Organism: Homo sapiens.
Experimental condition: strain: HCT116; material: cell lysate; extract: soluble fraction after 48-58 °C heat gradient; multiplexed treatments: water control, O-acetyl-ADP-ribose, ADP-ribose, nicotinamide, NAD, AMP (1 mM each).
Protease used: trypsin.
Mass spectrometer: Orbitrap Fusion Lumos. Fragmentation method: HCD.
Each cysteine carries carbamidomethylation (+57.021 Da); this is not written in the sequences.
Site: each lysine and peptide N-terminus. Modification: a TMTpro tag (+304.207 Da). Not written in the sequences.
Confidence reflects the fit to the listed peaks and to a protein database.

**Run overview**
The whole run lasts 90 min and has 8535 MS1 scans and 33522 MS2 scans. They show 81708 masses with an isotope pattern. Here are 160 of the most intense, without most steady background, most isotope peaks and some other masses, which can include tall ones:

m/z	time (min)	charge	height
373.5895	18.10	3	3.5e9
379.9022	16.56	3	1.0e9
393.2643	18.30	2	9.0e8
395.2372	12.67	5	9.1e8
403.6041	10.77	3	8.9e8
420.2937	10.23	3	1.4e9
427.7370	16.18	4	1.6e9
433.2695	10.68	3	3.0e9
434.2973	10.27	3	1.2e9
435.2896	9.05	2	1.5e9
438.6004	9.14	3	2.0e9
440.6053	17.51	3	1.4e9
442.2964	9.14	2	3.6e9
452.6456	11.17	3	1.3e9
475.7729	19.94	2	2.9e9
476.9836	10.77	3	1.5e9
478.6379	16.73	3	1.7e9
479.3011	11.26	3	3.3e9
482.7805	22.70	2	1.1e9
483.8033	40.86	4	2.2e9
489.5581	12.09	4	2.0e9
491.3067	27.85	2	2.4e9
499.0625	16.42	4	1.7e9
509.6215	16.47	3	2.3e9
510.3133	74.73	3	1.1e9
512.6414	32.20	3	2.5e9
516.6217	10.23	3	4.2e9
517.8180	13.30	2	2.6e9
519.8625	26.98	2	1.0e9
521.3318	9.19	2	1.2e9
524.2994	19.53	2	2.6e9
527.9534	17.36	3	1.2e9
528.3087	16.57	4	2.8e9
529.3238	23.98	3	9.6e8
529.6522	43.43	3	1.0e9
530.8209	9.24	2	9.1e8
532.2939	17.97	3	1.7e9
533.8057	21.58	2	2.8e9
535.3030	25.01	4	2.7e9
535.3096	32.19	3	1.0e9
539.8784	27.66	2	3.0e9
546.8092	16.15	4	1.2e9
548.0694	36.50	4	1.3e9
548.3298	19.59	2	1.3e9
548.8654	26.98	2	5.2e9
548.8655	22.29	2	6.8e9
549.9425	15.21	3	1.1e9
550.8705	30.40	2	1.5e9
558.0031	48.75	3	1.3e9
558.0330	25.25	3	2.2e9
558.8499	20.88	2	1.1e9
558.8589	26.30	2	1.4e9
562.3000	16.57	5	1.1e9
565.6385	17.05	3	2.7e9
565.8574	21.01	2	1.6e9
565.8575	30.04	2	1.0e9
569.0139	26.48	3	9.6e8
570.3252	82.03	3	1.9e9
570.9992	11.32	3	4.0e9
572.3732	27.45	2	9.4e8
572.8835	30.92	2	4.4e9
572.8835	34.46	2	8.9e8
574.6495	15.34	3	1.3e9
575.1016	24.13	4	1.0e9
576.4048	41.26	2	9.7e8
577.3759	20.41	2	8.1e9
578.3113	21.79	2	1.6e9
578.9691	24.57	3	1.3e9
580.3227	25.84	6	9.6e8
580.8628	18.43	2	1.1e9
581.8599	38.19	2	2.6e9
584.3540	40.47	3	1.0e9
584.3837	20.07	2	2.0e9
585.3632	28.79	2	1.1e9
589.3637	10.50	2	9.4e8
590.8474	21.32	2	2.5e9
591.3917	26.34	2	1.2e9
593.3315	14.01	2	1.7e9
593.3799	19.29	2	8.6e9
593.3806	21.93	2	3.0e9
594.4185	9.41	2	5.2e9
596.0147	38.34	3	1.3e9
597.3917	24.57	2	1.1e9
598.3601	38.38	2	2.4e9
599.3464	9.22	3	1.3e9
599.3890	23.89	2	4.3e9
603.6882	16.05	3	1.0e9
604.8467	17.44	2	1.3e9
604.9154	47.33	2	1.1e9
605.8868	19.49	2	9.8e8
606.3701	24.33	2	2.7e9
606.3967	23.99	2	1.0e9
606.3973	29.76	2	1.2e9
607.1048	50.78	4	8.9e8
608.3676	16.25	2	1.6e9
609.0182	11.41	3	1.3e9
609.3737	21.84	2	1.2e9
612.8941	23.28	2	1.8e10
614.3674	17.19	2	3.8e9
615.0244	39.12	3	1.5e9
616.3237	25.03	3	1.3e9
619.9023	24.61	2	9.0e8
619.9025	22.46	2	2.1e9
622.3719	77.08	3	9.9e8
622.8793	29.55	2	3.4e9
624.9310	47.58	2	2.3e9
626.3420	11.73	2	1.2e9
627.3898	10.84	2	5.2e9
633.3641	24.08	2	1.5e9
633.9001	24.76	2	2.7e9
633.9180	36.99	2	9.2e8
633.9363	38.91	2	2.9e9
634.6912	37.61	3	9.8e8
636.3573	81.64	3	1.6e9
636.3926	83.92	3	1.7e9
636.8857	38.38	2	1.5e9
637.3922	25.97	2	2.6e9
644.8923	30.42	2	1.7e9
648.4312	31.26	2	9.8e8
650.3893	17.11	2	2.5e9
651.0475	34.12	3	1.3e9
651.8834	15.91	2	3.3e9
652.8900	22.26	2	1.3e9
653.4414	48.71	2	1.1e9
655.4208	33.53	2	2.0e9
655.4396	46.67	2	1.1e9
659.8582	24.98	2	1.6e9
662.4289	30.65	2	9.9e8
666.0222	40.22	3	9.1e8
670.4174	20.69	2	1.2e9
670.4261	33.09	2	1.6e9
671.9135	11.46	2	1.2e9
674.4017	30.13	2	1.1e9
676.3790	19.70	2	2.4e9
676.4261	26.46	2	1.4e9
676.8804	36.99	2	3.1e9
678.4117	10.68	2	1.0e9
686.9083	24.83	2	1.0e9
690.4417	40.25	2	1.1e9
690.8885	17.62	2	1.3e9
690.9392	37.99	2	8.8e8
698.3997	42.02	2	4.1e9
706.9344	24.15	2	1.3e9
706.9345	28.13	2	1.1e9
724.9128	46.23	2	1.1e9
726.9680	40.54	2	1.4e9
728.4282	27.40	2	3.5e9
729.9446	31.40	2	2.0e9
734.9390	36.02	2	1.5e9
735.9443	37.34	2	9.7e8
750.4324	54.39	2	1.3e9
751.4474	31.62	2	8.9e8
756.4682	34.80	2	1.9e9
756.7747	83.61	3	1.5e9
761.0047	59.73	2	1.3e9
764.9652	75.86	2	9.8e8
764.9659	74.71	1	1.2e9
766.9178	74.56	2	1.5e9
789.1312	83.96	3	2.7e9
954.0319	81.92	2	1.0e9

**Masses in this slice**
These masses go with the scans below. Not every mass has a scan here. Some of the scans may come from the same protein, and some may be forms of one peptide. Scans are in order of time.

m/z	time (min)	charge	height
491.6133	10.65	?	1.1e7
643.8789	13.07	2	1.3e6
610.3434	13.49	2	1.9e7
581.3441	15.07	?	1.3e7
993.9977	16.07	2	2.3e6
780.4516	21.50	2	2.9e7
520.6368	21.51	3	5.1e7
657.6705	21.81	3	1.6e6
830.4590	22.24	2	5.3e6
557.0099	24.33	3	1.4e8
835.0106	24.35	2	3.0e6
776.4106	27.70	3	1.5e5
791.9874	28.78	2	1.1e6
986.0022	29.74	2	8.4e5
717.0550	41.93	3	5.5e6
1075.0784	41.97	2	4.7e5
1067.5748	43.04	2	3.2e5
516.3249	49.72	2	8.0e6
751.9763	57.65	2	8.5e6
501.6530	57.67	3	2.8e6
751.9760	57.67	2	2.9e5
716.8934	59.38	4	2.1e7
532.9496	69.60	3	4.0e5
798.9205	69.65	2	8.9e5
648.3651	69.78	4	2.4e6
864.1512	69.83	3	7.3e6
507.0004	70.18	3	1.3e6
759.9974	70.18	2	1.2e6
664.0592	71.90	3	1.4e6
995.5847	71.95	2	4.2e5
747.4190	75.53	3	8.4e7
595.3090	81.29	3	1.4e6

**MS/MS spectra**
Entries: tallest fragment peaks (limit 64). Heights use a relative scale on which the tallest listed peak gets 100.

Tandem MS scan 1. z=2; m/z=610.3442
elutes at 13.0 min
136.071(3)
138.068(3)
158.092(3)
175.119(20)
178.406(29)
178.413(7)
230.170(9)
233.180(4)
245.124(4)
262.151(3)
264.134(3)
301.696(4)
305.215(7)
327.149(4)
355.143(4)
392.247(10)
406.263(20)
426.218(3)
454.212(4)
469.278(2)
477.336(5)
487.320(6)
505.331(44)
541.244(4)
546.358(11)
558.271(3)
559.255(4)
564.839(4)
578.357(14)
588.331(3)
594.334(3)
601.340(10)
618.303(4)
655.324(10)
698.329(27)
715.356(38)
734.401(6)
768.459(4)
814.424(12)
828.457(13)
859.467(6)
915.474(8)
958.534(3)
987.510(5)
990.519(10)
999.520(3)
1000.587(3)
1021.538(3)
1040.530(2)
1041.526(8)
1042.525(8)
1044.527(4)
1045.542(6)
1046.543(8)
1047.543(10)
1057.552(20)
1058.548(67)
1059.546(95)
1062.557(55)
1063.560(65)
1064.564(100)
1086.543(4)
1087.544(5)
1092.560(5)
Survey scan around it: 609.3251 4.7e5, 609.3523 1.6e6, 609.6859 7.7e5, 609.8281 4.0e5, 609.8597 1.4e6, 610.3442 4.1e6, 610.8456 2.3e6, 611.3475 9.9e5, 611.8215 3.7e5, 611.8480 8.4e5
Interpreted peaks:
| m/z | ion |
|---|---|
| 175.119 | y1 |
| 262.151 | y2 |
| 618.303 | y5 |
| 715.356 | y6 |
| 814.424 | y7 |
| 406.263 | b1 |
| 505.331 | b2 |
| 859.467 | b5 |
| 958.534 | b6 |
| 158.092 | y1-NH3 |
| 245.124 | y2-NH3 |
| 698.329 | y6-NH3 |
| 487.320 | b2-H2O |
| 477.336 | a2 |
| 601.340 | p-H2O++ |
| 355.143 | internal PPC |
| 454.212 | internal VPPC |
| 541.244 | internal PPCVS |
| 305.215 | tag ion |
First choice: TVPPCVSR, confident

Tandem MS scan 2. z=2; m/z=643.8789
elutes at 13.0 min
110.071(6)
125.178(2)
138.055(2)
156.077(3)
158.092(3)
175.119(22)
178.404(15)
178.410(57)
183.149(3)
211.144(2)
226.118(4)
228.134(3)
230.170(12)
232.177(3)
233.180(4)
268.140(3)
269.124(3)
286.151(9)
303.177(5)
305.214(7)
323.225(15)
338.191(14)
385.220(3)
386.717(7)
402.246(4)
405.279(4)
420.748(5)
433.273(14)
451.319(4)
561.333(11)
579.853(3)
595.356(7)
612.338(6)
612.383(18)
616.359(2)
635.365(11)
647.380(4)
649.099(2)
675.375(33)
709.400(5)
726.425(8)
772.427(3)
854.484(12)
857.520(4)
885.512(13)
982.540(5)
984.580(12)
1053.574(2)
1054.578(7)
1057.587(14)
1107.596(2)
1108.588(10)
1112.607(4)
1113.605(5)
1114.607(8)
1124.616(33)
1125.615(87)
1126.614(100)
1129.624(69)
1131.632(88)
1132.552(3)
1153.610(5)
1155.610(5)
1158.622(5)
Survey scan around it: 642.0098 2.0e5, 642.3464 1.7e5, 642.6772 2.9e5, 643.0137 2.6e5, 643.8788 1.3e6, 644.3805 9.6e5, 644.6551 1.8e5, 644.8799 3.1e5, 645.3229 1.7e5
Interpreted peaks:
| m/z | ion |
|---|---|
| 175.119 | y1 |
| 303.177 | y2 |
| 402.246 | y3 |
| 612.383 | y5 |
| 726.425 | y6 |
| 854.484 | y7 |
| 433.273 | b1 |
| 561.333 | b2 |
| 675.375 | b3 |
| 772.427 | b4 |
| 885.512 | b5 |
| 984.580 | b6 |
| 158.092 | y1-NH3 |
| 286.151 | y2-NH3 |
| 385.220 | y3-NH3 |
| 595.356 | y5-NH3 |
| 709.400 | y6-NH3 |
| 405.279 | a1 |
| 647.380 | a3 |
| 857.520 | a5 |
| 635.365 | p-NH3++ |
| 305.214 | tag ion |
First choice: QQNPLVQR, confident

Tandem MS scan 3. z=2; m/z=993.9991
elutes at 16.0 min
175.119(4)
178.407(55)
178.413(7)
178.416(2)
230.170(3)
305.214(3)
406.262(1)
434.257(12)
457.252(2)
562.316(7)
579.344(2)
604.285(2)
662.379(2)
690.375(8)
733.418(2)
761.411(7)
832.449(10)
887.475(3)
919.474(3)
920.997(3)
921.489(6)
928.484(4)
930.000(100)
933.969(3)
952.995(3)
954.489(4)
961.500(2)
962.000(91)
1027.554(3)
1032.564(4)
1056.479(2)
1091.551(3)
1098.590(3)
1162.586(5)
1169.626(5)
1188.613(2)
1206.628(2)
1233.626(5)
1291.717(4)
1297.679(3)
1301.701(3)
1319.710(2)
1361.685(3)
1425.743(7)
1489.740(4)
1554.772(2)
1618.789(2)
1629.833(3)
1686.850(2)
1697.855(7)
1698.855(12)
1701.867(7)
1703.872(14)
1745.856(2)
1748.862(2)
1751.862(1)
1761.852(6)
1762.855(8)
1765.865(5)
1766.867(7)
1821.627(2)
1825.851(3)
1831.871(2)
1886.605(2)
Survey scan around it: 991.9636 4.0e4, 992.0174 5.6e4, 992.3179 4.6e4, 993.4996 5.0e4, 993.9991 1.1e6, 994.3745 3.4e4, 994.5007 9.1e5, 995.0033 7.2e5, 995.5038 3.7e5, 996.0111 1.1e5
Interpreted peaks:
| m/z | ion |
|---|---|
| 175.119 | y1 |
| 1056.479 | y9 |
| 434.257 | b1 |
| 562.316 | b2 |
| 690.375 | b3 |
| 761.411 | b4 |
| 832.449 | b5 |
| 1032.564 | b7 |
| 1206.628 | b9 |
| 1319.710 | b10 |
| 457.252 | y4-CH4SO |
| 604.285 | y5-CH4SO |
| 1091.551 | y10-CH4SO |
| 1162.586 | y11-CH4SO |
| 1233.626 | y12-CH4SO |
| 1361.685 | y13-CH4SO |
| 1489.740 | y14-CH4SO |
| 1188.613 | b9-H2O |
| 1301.701 | b10-H2O |
| 406.262 | a1 |
| 662.379 | a3 |
| 733.418 | a4 |
| 1291.717 | a10 |
| 962.000 | p-CH4SO++ |
| 305.214 | tag ion |
First choice: EQQAAVTSSIM(+15.99)QAM(+15.99)R, fairly confident

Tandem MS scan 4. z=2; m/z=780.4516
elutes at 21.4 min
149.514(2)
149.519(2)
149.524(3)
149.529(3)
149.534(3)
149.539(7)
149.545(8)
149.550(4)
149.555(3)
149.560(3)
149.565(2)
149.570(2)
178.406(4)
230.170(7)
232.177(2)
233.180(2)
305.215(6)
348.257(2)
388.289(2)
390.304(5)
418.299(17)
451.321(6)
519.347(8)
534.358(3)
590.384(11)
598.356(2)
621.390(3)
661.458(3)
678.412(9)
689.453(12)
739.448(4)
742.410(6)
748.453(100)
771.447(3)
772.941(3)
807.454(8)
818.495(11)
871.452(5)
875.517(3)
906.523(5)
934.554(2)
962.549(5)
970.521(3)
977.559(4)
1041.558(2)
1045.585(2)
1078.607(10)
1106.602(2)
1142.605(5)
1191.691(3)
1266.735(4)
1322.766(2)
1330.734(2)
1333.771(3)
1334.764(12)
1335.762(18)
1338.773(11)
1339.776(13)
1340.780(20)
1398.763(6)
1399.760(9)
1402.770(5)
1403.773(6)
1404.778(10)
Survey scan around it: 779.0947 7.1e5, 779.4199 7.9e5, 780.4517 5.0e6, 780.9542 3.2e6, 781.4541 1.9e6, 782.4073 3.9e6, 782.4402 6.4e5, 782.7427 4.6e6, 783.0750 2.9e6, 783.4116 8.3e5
Interpreted peaks:
| m/z | ion |
|---|---|
| 451.321 | y1 |
| 598.356 | y2 |
| 742.410 | y4 |
| 871.452 | y5 |
| 970.521 | y6 |
| 1041.558 | y7 |
| 1142.605 | y8 |
| 418.299 | b1 |
| 519.347 | b2 |
| 590.384 | b3 |
| 689.453 | b4 |
| 818.495 | b5 |
| 875.517 | b6 |
| 962.549 | b7 |
| 534.358 | y2-CH4SO |
| 621.390 | y3-CH4SO |
| 678.412 | y4-CH4SO |
| 807.454 | y5-CH4SO |
| 906.523 | y6-CH4SO |
| 977.559 | y7-CH4SO |
| 1078.607 | y8-CH4SO |
| 1045.585 | b8-CH4SO |
| 390.304 | a1 |
| 661.458 | a4 |
| 934.554 | a7 |
| 748.453 | p-CH4SO++ |
| 771.447 | p-H2O++ |
| 305.215 | tag ion |
First choice: LTAVEGSM(+15.99)K, confident

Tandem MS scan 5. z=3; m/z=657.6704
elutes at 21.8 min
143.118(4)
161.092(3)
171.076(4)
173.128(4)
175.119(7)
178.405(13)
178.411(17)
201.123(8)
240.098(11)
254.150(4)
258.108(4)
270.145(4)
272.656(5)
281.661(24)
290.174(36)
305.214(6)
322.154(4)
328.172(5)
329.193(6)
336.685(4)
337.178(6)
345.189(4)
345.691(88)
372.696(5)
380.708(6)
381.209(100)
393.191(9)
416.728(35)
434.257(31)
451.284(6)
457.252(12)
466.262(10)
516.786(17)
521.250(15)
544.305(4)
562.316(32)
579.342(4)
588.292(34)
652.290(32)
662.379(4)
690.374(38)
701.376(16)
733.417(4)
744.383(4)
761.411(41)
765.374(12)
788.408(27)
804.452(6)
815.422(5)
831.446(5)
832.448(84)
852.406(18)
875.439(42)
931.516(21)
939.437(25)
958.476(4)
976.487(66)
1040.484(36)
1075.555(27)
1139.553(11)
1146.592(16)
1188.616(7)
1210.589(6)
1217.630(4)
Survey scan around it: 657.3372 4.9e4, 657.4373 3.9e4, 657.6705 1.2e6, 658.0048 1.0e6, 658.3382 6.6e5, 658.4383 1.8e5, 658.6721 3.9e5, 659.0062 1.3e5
Against scan 3, the neutral mass is about 15.99 Da lighter. Recurring here: that scan's b1, b2, b3, b4, b5 and y1. Shifted by that mass: scan 3's y9 to 1040.484.
Interpreted peaks:
| m/z | ion |
|---|---|
| 175.119 | y1 |
| 322.154 | y2 |
| 393.191 | y3 |
| 521.250 | y4 |
| 652.290 | y5 |
| 765.374 | y6 |
| 852.406 | y7 |
| 939.437 | y8 |
| 1040.484 | y9 |
| 1139.553 | y10 |
| 1210.589 | y11 |
| 434.257 | b1 |
| 562.316 | b2 |
| 690.374 | b3 |
| 761.411 | b4 |
| 832.448 | b5 |
| 931.516 | b6 |
| 329.193 | y3-CH4SO |
| 457.252 | y4-CH4SO |
| 588.292 | y5-CH4SO |
| 701.376 | y6-CH4SO |
| 788.408 | y7-CH4SO |
| 875.439 | y8-CH4SO |
| 976.487 | y9-CH4SO |
| 1075.555 | y10-CH4SO |
| 1146.592 | y11-CH4SO |
| 1217.630 | y12-CH4SO |
| 544.305 | b2-H2O |
| 744.383 | b4-NH3 |
| 815.422 | b5-NH3 |
| 1188.616 | b9-H2O |
| 662.379 | a3 |
| 733.417 | a4 |
| 804.452 | a5 |
| 305.214 | tag ion |
First choice: EQQAAVTSSIMQAM(+15.99)R, confident

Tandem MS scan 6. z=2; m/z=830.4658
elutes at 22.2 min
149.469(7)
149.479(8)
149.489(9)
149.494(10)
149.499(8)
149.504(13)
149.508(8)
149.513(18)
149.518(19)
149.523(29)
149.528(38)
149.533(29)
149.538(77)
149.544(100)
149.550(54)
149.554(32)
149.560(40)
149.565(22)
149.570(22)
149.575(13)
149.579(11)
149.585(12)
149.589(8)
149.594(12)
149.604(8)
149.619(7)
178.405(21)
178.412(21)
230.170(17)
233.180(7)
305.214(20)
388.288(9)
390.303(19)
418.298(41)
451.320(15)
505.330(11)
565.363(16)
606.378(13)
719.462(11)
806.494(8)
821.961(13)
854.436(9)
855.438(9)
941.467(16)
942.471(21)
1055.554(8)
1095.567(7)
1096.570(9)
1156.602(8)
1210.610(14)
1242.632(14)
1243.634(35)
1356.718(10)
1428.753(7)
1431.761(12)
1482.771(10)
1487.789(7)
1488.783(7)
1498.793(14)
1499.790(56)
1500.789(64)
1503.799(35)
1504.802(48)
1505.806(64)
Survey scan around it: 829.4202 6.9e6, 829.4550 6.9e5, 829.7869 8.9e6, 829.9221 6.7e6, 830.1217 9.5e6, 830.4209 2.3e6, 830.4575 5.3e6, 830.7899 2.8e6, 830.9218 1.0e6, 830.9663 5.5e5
Interpreted peaks:
| m/z | ion |
|---|---|
| 451.320 | y1 |
| 565.363 | y2 |
| 854.436 | y4 |
| 941.467 | y5 |
| 1242.632 | y8 |
| 418.298 | b1 |
| 505.330 | b2 |
| 606.378 | b3 |
| 719.462 | b4 |
| 806.494 | b5 |
| 1095.567 | b7 |
| 390.303 | a1 |
| 305.214 | tag ion |
| 855.438 | y4 isotope |
| 1096.570 | b7 isotope |
First choice: ISTLSCENK, fairly confident

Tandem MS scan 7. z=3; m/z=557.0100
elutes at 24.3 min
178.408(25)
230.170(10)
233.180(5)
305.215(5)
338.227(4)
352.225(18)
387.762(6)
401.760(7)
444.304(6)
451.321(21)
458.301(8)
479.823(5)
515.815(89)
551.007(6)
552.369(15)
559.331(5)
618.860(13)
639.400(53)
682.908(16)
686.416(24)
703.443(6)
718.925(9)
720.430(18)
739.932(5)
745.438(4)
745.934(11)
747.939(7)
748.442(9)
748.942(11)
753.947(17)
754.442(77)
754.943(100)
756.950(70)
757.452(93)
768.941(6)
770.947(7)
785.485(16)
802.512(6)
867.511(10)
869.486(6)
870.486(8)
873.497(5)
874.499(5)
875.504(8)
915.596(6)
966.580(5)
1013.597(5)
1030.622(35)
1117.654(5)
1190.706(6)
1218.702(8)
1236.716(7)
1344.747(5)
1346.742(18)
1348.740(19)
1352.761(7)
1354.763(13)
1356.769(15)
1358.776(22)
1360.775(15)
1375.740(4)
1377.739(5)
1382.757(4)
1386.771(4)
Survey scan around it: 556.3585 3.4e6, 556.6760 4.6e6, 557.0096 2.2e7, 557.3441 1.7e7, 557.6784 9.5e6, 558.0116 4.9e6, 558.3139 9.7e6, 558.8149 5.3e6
Interpreted peaks:
| m/z | ion |
|---|---|
| 451.321 | y1 |
| 552.369 | y2 |
| 639.400 | y3 |
| 867.511 | y5 |
| 966.580 | y6 |
| 703.443 | b3 |
| 352.225 | b3++ |
| 802.512 | b4 |
| 401.760 | b4++ |
| 915.596 | b5 |
| 458.301 | b5++ |
| 1030.622 | b6 |
| 515.815 | b6++ |
| 1117.654 | b7 |
| 559.331 | b7++ |
| 1218.702 | b8 |
| 1190.706 | y8-H2O |
| 686.416 | b3-NH3 |
| 785.485 | b4-NH3 |
| 1013.597 | b6-NH3 |
| 551.007 | p-H2O+++ |
| 305.215 | tag ion |
First choice: RLEVLDSTK, confident

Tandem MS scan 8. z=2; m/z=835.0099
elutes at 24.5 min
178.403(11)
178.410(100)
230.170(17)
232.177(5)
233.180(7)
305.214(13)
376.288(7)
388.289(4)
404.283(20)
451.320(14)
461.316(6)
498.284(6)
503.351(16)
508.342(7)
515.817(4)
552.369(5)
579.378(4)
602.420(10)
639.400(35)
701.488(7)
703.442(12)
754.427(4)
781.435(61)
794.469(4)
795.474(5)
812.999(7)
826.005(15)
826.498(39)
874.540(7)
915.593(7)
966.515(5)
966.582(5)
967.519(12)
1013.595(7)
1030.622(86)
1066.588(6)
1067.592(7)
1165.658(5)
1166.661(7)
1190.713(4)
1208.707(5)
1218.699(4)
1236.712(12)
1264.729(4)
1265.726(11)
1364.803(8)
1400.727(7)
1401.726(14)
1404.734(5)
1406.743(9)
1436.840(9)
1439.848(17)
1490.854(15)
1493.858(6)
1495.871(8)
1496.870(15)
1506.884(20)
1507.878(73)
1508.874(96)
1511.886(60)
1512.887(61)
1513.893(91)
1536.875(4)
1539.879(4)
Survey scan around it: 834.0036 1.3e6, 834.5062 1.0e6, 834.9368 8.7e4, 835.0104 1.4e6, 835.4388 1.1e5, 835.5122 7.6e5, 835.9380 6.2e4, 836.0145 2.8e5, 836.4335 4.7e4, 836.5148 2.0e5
Same neutral mass as scan 7, in a different charge state and at about the same time. Shared peaks include that scan's b5, b6, b6++, b8, y1, y2, y3 and y6.
Interpreted peaks:
| m/z | ion |
|---|---|
| 451.320 | y1 |
| 552.369 | y2 |
| 639.400 | y3 |
| 754.427 | y4 |
| 966.582 | y6 |
| 1208.707 | y8 |
| 461.316 | b1 |
| 703.442 | b3 |
| 915.593 | b5 |
| 1030.622 | b6 |
| 515.817 | b6++ |
| 1218.699 | b8 |
| 1013.595 | b6-NH3 |
| 1190.713 | a8 |
| 826.005 | p-H2O++ |
| 826.498 | p-NH3++ |
| 305.214 | tag ion |
First choice: RLEVLDSTK, confident

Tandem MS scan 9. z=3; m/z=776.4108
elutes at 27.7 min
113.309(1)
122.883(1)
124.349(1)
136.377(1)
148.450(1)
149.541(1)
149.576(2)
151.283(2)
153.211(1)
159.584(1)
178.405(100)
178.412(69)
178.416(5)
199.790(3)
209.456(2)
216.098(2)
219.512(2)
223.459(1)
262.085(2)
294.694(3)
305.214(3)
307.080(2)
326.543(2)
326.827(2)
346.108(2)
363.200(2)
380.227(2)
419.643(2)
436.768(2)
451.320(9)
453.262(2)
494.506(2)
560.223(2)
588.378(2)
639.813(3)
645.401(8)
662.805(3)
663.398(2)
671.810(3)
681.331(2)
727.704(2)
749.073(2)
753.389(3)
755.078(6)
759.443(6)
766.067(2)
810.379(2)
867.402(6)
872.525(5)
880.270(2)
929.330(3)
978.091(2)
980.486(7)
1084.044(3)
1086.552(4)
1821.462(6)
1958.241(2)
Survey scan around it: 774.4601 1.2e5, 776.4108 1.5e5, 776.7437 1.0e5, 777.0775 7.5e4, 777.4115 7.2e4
Interpreted peaks:
| m/z | ion |
|---|---|
| 451.320 | y1 |
| 588.378 | y2 |
| 294.694 | y2++ |
| 645.401 | y3 |
| 759.443 | y4 |
| 380.227 | y4++ |
| 872.525 | y5 |
| 436.768 | y5++ |
| 810.379 | b5 |
| 867.402 | b6 |
| 980.486 | b7 |
| 755.078 | p-CH4SO+++ |
| 305.214 | tag ion |
First choice: EDSSSGLM(+15.99)NTLLNGHK, confident

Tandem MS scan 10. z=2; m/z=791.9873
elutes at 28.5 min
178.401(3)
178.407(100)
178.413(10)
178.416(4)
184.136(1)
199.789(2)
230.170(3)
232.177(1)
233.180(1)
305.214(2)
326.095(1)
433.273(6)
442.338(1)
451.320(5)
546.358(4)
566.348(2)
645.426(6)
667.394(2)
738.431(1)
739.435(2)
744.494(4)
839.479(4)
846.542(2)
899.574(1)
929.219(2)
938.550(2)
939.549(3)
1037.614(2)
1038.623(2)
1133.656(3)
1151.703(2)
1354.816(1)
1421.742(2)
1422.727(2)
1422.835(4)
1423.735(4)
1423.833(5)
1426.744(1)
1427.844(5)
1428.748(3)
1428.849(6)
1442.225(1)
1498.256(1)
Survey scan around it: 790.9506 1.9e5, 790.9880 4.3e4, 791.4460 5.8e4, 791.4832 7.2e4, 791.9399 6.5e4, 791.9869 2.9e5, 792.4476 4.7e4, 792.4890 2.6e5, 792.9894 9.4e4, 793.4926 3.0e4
Interpreted peaks:
| m/z | ion |
|---|---|
| 451.320 | y1 |
| 566.348 | y2 |
| 667.394 | y3 |
| 738.431 | y4 |
| 839.479 | y5 |
| 938.550 | y6 |
| 1037.614 | y7 |
| 433.273 | b1 |
| 546.358 | b2 |
| 645.426 | b3 |
| 744.494 | b4 |
| 305.214 | tag ion |
| 1038.623 | y7 isotope |
First choice: QLVVTATDK, confident

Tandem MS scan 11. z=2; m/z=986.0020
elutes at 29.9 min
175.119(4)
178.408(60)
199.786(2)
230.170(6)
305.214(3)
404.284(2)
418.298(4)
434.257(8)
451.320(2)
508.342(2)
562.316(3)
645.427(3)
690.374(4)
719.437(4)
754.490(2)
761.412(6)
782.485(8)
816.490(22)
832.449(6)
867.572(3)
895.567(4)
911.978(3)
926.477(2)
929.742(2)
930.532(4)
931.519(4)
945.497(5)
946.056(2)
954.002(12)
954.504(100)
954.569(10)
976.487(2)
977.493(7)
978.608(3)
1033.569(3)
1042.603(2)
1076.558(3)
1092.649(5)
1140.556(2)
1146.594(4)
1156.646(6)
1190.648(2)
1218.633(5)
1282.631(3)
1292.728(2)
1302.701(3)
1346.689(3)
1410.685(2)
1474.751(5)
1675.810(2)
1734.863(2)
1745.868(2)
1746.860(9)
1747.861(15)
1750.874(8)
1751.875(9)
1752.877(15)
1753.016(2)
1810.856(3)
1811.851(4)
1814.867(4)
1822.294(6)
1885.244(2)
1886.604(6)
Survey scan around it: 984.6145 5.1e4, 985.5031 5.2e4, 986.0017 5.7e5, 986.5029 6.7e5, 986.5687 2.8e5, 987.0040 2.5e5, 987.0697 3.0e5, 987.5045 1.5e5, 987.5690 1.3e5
Interpreted peaks:
| m/z | ion |
|---|---|
| 175.119 | y1 |
| 434.257 | b1 |
| 562.316 | b2 |
| 690.374 | b3 |
| 761.412 | b4 |
| 832.449 | b5 |
| 931.519 | b6 |
| 976.487 | y9-CH4SO |
| 1146.594 | y11-CH4SO |
| 954.002 | p-CH4SO++ |
| 977.493 | p-NH3++ |
| 305.214 | tag ion |
First choice: EQQAAVTSSIM(+15.99)QAMR, tentative; EQQAAVTSSIMQAM(+15.99)R, tentative
Localization is not certain.

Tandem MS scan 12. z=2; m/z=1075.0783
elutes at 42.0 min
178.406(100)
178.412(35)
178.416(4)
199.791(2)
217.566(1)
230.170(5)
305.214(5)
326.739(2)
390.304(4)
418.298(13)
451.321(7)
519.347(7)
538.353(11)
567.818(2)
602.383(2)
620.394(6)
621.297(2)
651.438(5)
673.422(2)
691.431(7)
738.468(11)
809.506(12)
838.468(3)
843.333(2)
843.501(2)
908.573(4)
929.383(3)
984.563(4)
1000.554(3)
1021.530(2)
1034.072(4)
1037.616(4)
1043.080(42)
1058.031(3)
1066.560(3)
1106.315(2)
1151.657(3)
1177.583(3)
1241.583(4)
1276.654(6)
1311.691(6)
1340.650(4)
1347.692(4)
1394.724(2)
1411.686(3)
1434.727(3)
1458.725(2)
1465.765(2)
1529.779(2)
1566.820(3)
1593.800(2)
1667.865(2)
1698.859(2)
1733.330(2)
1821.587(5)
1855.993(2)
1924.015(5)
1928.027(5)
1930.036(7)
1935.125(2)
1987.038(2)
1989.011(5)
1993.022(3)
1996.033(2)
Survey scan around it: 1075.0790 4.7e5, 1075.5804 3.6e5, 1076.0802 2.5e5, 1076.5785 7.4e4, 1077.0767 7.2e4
Interpreted peaks:
| m/z | ion |
|---|---|
| 451.321 | y1 |
| 538.353 | y2 |
| 651.438 | y3 |
| 738.468 | y4 |
| 809.506 | y5 |
| 908.573 | y6 |
| 1037.616 | y7 |
| 1151.657 | y8 |
| 1311.691 | y9 |
| 1458.725 | y10 |
| 418.298 | b1 |
| 519.347 | b2 |
| 620.394 | b3 |
| 691.431 | b4 |
| 838.468 | b5 |
| 1241.583 | b8 |
| 1340.650 | b9 |
| 1411.686 | b10 |
| 567.818 | y8-NH3++ |
| 1394.724 | y10-CH4SO |
| 1465.765 | y11-CH4SO |
| 1566.820 | y12-CH4SO |
| 1667.865 | y13-CH4SO |
| 602.383 | b3-H2O |
| 673.422 | b4-H2O |
| 1177.583 | b8-CH4SO |
| 1276.654 | b9-CH4SO |
| 1347.692 | b10-CH4SO |
| 1434.727 | b11-CH4SO |
| 1593.800 | b12-H2O |
| 390.304 | a1 |
| 1043.080 | p-CH4SO++ |
| 1066.560 | p-NH3++ |
| 305.214 | tag ion |
First choice: LTTAM(+15.99)CNEVASLSK, confident

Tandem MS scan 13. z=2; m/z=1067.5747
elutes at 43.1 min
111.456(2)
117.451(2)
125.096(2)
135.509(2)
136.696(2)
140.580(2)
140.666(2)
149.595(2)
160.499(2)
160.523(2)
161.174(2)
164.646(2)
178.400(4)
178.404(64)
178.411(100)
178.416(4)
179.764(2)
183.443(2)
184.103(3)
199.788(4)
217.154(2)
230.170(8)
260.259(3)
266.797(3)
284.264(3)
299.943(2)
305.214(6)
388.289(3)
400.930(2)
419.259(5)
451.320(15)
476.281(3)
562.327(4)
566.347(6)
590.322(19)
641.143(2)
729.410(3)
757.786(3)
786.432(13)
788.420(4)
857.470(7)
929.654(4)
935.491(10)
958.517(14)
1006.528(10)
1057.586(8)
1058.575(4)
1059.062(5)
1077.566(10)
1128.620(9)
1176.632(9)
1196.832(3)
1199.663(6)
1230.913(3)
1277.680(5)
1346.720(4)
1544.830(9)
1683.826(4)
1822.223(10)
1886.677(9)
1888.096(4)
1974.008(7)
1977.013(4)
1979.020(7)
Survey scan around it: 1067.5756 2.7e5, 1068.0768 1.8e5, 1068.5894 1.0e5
Interpreted peaks:
| m/z | ion |
|---|---|
| 451.320 | y1 |
| 566.347 | y2 |
| 729.410 | y3 |
| 786.432 | y4 |
| 857.470 | y5 |
| 958.517 | y6 |
| 1057.586 | y7 |
| 1128.620 | y8 |
| 1199.663 | y9 |
| 1346.720 | y10 |
| 1544.830 | y12 |
| 419.259 | b1 |
| 476.281 | b2 |
| 590.322 | b3 |
| 788.420 | b5 |
| 935.491 | b6 |
| 1006.528 | b7 |
| 1077.566 | b8 |
| 1176.632 | b9 |
| 1277.680 | b10 |
| 1683.826 | b14 |
| 562.327 | a3 |
| 1058.575 | p-H2O++ |
| 1059.062 | p-NH3++ |
| 305.214 | tag ion |
First choice: NGNPTFAAVTAGYDK, confident

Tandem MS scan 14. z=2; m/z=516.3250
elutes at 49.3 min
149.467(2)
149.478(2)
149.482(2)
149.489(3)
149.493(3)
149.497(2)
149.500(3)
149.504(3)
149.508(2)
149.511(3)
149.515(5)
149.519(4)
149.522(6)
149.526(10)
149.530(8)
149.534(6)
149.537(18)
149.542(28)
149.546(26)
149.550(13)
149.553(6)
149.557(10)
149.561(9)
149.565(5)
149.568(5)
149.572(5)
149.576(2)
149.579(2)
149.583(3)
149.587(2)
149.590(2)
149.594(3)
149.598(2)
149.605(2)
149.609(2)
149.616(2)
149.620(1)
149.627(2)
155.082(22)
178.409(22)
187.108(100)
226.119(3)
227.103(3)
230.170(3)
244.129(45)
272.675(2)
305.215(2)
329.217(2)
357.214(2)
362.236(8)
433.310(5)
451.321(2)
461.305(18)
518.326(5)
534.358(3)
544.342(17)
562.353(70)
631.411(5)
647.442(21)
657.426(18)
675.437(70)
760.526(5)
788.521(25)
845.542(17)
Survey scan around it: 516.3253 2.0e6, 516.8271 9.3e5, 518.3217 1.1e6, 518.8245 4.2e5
Interpreted peaks:
| m/z | ion |
|---|---|
| 187.108 | y2 |
| 244.129 | y3 |
| 357.214 | y4 |
| 362.236 | b1 |
| 461.305 | b2 |
| 562.353 | b3 |
| 675.437 | b4 |
| 788.521 | b5 |
| 845.542 | b6 |
| 226.119 | y3-H2O |
| 544.342 | b3-H2O |
| 657.426 | b4-H2O |
| 433.310 | a2 |
| 534.358 | a3 |
| 647.442 | a4 |
| 760.526 | a5 |
| 155.082 | internal GP |
| 305.215 | tag ion |
First choice: GVTIIGPA, confident

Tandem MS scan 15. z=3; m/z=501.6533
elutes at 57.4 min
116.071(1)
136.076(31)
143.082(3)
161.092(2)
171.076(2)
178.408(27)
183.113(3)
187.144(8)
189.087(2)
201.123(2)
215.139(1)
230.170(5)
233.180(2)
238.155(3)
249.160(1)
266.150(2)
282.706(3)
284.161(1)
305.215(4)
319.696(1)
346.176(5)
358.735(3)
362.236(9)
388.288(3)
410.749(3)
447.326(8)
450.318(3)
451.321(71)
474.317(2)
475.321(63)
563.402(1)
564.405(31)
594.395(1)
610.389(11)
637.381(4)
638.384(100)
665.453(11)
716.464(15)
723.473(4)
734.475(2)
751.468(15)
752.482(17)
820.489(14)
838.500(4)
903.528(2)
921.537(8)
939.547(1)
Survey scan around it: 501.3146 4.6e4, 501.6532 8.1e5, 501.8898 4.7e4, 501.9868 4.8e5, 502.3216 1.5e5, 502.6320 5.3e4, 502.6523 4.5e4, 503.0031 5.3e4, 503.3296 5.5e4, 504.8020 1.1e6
Interpreted peaks:
| m/z | ion |
|---|---|
| 451.321 | y1 |
| 564.405 | y2 |
| 282.706 | y2++ |
| 665.453 | y3 |
| 752.482 | y4 |
| 362.236 | b1 |
| 475.321 | b2 |
| 638.384 | b3 |
| 751.468 | b4 |
| 838.500 | b5 |
| 939.547 | b6 |
| 734.475 | y4-H2O |
| 820.489 | b5-H2O |
| 921.537 | b6-H2O |
| 447.326 | a2 |
| 610.389 | a3 |
| 723.473 | a4 |
| 161.092 | internal ST-CO |
| 171.076 | internal ST-H2O |
| 183.113 | internal IS-H2O |
| 187.144 | internal TL-CO |
| 189.087 | internal ST |
| 201.123 | internal IS |
| 215.139 | internal TL |
| 136.076 | immonium Y |
| 305.215 | tag ion |
First choice: GIYISTLK, confident

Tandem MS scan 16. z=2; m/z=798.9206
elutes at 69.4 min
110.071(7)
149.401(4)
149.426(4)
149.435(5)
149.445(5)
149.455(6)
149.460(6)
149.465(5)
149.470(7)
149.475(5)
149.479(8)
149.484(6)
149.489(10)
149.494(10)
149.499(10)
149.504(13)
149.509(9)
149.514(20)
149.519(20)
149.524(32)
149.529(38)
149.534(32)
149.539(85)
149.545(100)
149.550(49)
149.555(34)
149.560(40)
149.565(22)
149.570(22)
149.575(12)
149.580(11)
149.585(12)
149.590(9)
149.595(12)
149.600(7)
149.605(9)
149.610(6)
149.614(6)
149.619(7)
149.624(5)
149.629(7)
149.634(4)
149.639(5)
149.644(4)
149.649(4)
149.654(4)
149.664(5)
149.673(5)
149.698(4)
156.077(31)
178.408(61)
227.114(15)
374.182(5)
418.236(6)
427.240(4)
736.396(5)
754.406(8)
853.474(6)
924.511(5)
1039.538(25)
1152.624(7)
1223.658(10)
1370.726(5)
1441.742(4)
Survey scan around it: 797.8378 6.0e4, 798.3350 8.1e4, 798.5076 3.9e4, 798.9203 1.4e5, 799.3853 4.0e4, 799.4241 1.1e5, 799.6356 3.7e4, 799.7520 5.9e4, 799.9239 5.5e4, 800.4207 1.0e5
Interpreted peaks:
| m/z | ion |
|---|---|
| 156.077 | y1 |
| 227.114 | y2 |
| 374.182 | y3 |
| 754.406 | b5 |
| 853.474 | b6 |
| 924.511 | b7 |
| 1039.538 | b8 |
| 1152.624 | b9 |
| 1223.658 | b10 |
| 1370.726 | b11 |
| 736.396 | b5-H2O |
| 110.071 | immonium H |
First choice: GFTGSVADLAFAH, fairly confident

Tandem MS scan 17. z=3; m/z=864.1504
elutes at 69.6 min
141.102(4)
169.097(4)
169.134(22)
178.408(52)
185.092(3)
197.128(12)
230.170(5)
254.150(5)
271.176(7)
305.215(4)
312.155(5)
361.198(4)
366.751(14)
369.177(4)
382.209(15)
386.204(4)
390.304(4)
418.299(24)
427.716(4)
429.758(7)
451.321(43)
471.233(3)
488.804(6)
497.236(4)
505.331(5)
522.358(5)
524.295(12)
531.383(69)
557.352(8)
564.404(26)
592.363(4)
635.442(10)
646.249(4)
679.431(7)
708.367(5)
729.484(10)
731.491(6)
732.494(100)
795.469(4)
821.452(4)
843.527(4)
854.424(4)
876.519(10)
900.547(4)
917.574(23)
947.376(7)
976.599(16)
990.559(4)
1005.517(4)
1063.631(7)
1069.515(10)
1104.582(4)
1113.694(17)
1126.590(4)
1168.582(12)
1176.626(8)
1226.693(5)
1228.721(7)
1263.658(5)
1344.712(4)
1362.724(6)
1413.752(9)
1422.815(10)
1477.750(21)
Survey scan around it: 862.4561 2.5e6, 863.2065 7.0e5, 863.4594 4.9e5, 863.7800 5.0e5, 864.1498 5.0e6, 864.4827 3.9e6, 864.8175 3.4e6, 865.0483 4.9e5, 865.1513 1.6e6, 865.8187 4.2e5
Interpreted peaks:
| m/z | ion |
|---|---|
| 451.321 | y1 |
| 564.404 | y2 |
| 635.442 | y3 |
| 732.494 | y4 |
| 366.751 | y4++ |
| 917.574 | y6 |
| 1113.694 | y8 |
| 557.352 | y8++ |
| 1228.721 | y9 |
| 418.299 | b1 |
| 531.383 | b2 |
| 729.484 | b4 |
| 876.519 | b5 |
| 990.559 | b6 |
| 1176.626 | b8 |
| 1263.658 | b9 |
| 1362.724 | b10 |
| 1477.750 | b11 |
| 843.527 | y5-NH3 |
| 900.547 | y6-NH3 |
| 1344.712 | b10-H2O |
| 1413.752 | b11-CH4SO |
| 390.304 | a1 |
| 141.102 | internal PA-CO |
| 169.097 | internal PA |
| 169.134 | internal PV-CO |
| 197.128 | internal PV |
| 254.150 | internal PVG |
| 312.155 | internal VDP |
| 369.177 | internal DPVG |
| 382.209 | internal PVGQ |
| 646.249 | internal PTM(+15.99)NGE |
| 305.215 | tag ion |
First choice: ILPTM(+15.99)NGESVDPVGQPALK, confident

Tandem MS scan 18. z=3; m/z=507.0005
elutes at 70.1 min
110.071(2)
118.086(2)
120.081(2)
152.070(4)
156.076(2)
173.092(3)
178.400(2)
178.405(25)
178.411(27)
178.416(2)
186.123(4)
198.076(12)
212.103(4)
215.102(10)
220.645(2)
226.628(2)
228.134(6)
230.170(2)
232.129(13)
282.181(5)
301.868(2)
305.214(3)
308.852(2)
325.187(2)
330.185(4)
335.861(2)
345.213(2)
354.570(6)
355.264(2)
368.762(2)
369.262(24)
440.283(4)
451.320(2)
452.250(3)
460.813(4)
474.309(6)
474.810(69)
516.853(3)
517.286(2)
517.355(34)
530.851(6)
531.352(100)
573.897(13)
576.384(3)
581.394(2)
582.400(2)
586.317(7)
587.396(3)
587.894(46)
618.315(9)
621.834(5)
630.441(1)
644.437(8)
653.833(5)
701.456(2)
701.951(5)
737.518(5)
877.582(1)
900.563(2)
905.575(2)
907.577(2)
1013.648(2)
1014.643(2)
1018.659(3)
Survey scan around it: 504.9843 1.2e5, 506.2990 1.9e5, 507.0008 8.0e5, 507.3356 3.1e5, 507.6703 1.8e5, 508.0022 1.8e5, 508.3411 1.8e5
Interpreted peaks:
| m/z | ion |
|---|---|
| 118.086 | y1 |
| 232.129 | y2 |
| 345.213 | y3 |
| 737.518 | b1 |
| 369.262 | b1++ |
| 474.810 | b3++ |
| 531.352 | b4++ |
| 587.894 | b5++ |
| 644.437 | b6++ |
| 701.456 | b7++ |
| 215.102 | y2-NH3 |
| 212.103 | internal PN |
| 228.134 | internal NL |
| 325.187 | internal PNL |
| 305.214 | tag ion |
First choice: KPNLILNV, confident

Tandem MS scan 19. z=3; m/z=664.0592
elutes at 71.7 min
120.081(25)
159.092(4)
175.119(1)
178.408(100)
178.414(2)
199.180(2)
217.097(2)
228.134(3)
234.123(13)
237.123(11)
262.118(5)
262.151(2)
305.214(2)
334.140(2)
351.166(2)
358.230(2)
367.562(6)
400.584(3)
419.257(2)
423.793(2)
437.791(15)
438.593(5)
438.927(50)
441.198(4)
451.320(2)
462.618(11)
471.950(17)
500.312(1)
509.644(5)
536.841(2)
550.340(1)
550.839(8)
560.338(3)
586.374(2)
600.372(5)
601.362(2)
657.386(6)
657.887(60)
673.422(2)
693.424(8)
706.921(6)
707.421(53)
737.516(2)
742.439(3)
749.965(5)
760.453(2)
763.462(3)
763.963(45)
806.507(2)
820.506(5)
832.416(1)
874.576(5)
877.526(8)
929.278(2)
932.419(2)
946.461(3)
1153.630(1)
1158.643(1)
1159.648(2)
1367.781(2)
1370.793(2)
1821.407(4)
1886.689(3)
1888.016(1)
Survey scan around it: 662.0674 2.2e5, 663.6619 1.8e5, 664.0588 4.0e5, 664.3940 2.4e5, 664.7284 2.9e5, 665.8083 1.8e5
Interpreted peaks:
| m/z | ion |
|---|---|
| 237.123 | y2 |
| 351.166 | y3 |
| 737.516 | b1 |
| 874.576 | b2 |
| 437.791 | b2++ |
| 550.839 | b4++ |
| 600.372 | b5++ |
| 657.887 | b6++ |
| 707.421 | b7++ |
| 763.963 | b8++ |
| 820.506 | b9++ |
| 877.526 | b10++ |
| 334.140 | y3-NH3 |
| 228.134 | internal IN |
| 234.123 | internal NF-CO |
| 262.118 | internal NF |
| 441.198 | internal PEVD |
| 120.081 | immonium F |
| 305.214 | tag ion |
First choice: KHPEVDVLINFA, confident

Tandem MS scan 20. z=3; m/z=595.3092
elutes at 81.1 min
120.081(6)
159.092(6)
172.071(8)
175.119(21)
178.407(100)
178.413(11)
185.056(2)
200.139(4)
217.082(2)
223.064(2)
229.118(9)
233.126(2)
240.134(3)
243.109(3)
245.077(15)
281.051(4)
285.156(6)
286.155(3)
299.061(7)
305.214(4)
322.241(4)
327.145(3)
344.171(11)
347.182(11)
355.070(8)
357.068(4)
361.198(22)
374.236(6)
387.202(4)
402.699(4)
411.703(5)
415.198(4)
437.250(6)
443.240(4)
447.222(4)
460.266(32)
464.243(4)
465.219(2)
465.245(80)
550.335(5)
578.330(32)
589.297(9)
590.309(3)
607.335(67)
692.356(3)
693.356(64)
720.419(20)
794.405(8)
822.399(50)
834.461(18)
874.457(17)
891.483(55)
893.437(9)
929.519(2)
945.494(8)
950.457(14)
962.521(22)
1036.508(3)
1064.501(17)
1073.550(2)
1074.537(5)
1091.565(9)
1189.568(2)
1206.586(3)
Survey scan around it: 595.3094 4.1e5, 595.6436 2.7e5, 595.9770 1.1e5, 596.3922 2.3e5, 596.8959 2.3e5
Interpreted peaks:
| m/z | ion |
|---|---|
| 175.119 | y1 |
| 361.198 | y2 |
| 460.266 | y3 |
| 607.335 | y4 |
| 720.419 | y5 |
| 834.461 | y6 |
| 891.483 | y7 |
| 962.521 | y8 |
| 1091.565 | y9 |
| 1206.586 | y10 |
| 465.245 | b1 |
| 578.330 | b2 |
| 693.356 | b3 |
| 822.399 | b4 |
| 893.437 | b5 |
| 950.457 | b6 |
| 1064.501 | b7 |
| 344.171 | y2-NH3 |
| 443.240 | y3-NH3 |
| 590.309 | y4-NH3 |
| 874.457 | y7-NH3 |
| 945.494 | y8-NH3 |
| 1073.550 | y9-H2O |
| 1074.537 | y9-NH3 |
| 1189.568 | y10-NH3 |
| 437.250 | a1 |
| 550.335 | a2 |
| 794.405 | a4 |
| 1036.508 | a7 |
| 172.071 | internal GN |
| 217.082 | internal DE-CO |
| 229.118 | internal LD |
| 243.109 | internal AGN |
| 245.077 | internal DE |
| 285.156 | internal GNL |
| 286.155 | internal VW |
| 120.081 | immonium F |
| 159.092 | immonium W |
| 305.214 | tag ion |
First choice: CLDEAGNLFVWR, confident

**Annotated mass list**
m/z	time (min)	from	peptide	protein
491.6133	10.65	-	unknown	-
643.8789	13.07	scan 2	QQNPLVQR	PPP3R1
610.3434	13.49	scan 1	TVPPCVSR	EDC4
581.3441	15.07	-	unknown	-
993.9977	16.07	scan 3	EQQAAVTSSIM(+15.99)QAM(+15.99)R	EDC4
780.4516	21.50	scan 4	LTAVEGSM(+15.99)K	EDC4
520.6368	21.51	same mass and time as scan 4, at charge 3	LTAVEGSM(+15.99)K	EDC4
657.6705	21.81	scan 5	EQQAAVTSSIMQAM(+15.99)R	EDC4
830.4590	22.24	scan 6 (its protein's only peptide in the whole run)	ISTLSCENK	IL18 (rests on one peptide)
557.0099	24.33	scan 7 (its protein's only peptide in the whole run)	RLEVLDSTK	UQCRFS1P1 (or a close relative) (rests on one peptide)
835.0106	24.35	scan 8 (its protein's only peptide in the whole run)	RLEVLDSTK	UQCRFS1P1 (or a close relative) (rests on one peptide)
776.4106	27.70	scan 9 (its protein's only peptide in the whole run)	EDSSSGLM(+15.99)NTLLNGHK	HMG20B (rests on one peptide)
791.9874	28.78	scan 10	QLVVTATDK	ARHGAP5
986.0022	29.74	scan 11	EQQAAVTSSIM(+15.99)QAMR (site uncertain)	EDC4
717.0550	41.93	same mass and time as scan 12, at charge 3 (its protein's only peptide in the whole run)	LTTAM(+15.99)CNEVASLSK	FAM114A1 (rests on one peptide)
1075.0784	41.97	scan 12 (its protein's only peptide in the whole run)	LTTAM(+15.99)CNEVASLSK	FAM114A1 (rests on one peptide)
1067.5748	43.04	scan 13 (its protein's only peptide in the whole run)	NGNPTFAAVTAGYDK	TMEM131 (rests on one peptide)
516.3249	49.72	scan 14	GVTIIGPA	ACLY
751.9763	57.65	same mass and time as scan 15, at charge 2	GIYISTLK	AHSA1
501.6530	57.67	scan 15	GIYISTLK	AHSA1
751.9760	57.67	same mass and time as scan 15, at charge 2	GIYISTLK	AHSA1
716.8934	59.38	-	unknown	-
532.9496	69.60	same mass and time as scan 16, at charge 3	GFTGSVADLAFAH	EDC4
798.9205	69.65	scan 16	GFTGSVADLAFAH	EDC4
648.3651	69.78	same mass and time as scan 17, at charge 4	ILPTM(+15.99)NGESVDPVGQPALK	AHSA1
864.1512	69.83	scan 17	ILPTM(+15.99)NGESVDPVGQPALK	AHSA1
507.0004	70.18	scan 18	KPNLILNV	ACLY
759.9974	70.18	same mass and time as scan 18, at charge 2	KPNLILNV	ACLY
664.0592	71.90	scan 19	KHPEVDVLINFA	ACLY
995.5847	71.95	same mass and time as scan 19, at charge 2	KHPEVDVLINFA	ACLY
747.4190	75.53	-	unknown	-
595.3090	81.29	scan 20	CLDEAGNLFVWR	EDC4

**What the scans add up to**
- Scans 1, 3, 4, 5, 11, 16 and 20: 5 peptides of Enhancer of mRNA-decapping protein 4 (EDC4, Q6P2E9). These scans cover residues 174-186, 194-205, 1050-1057, 1074-1082 and 1233-1247 of its 1401 residues.
- Scans 14, 18 and 19: 3 peptides of ATP-citrate synthase (ACLY, P53396). These scans cover residues 562-573, 617-624 and 1018-1025 of its 1101 residues.
- Scans 15 and 17: 2 peptides of Activator of 90 kDa heat shock protein ATPase homolog 1 (AHSA1, O95433). These scans cover residues 149-156 and 164-182 of its 338 residues.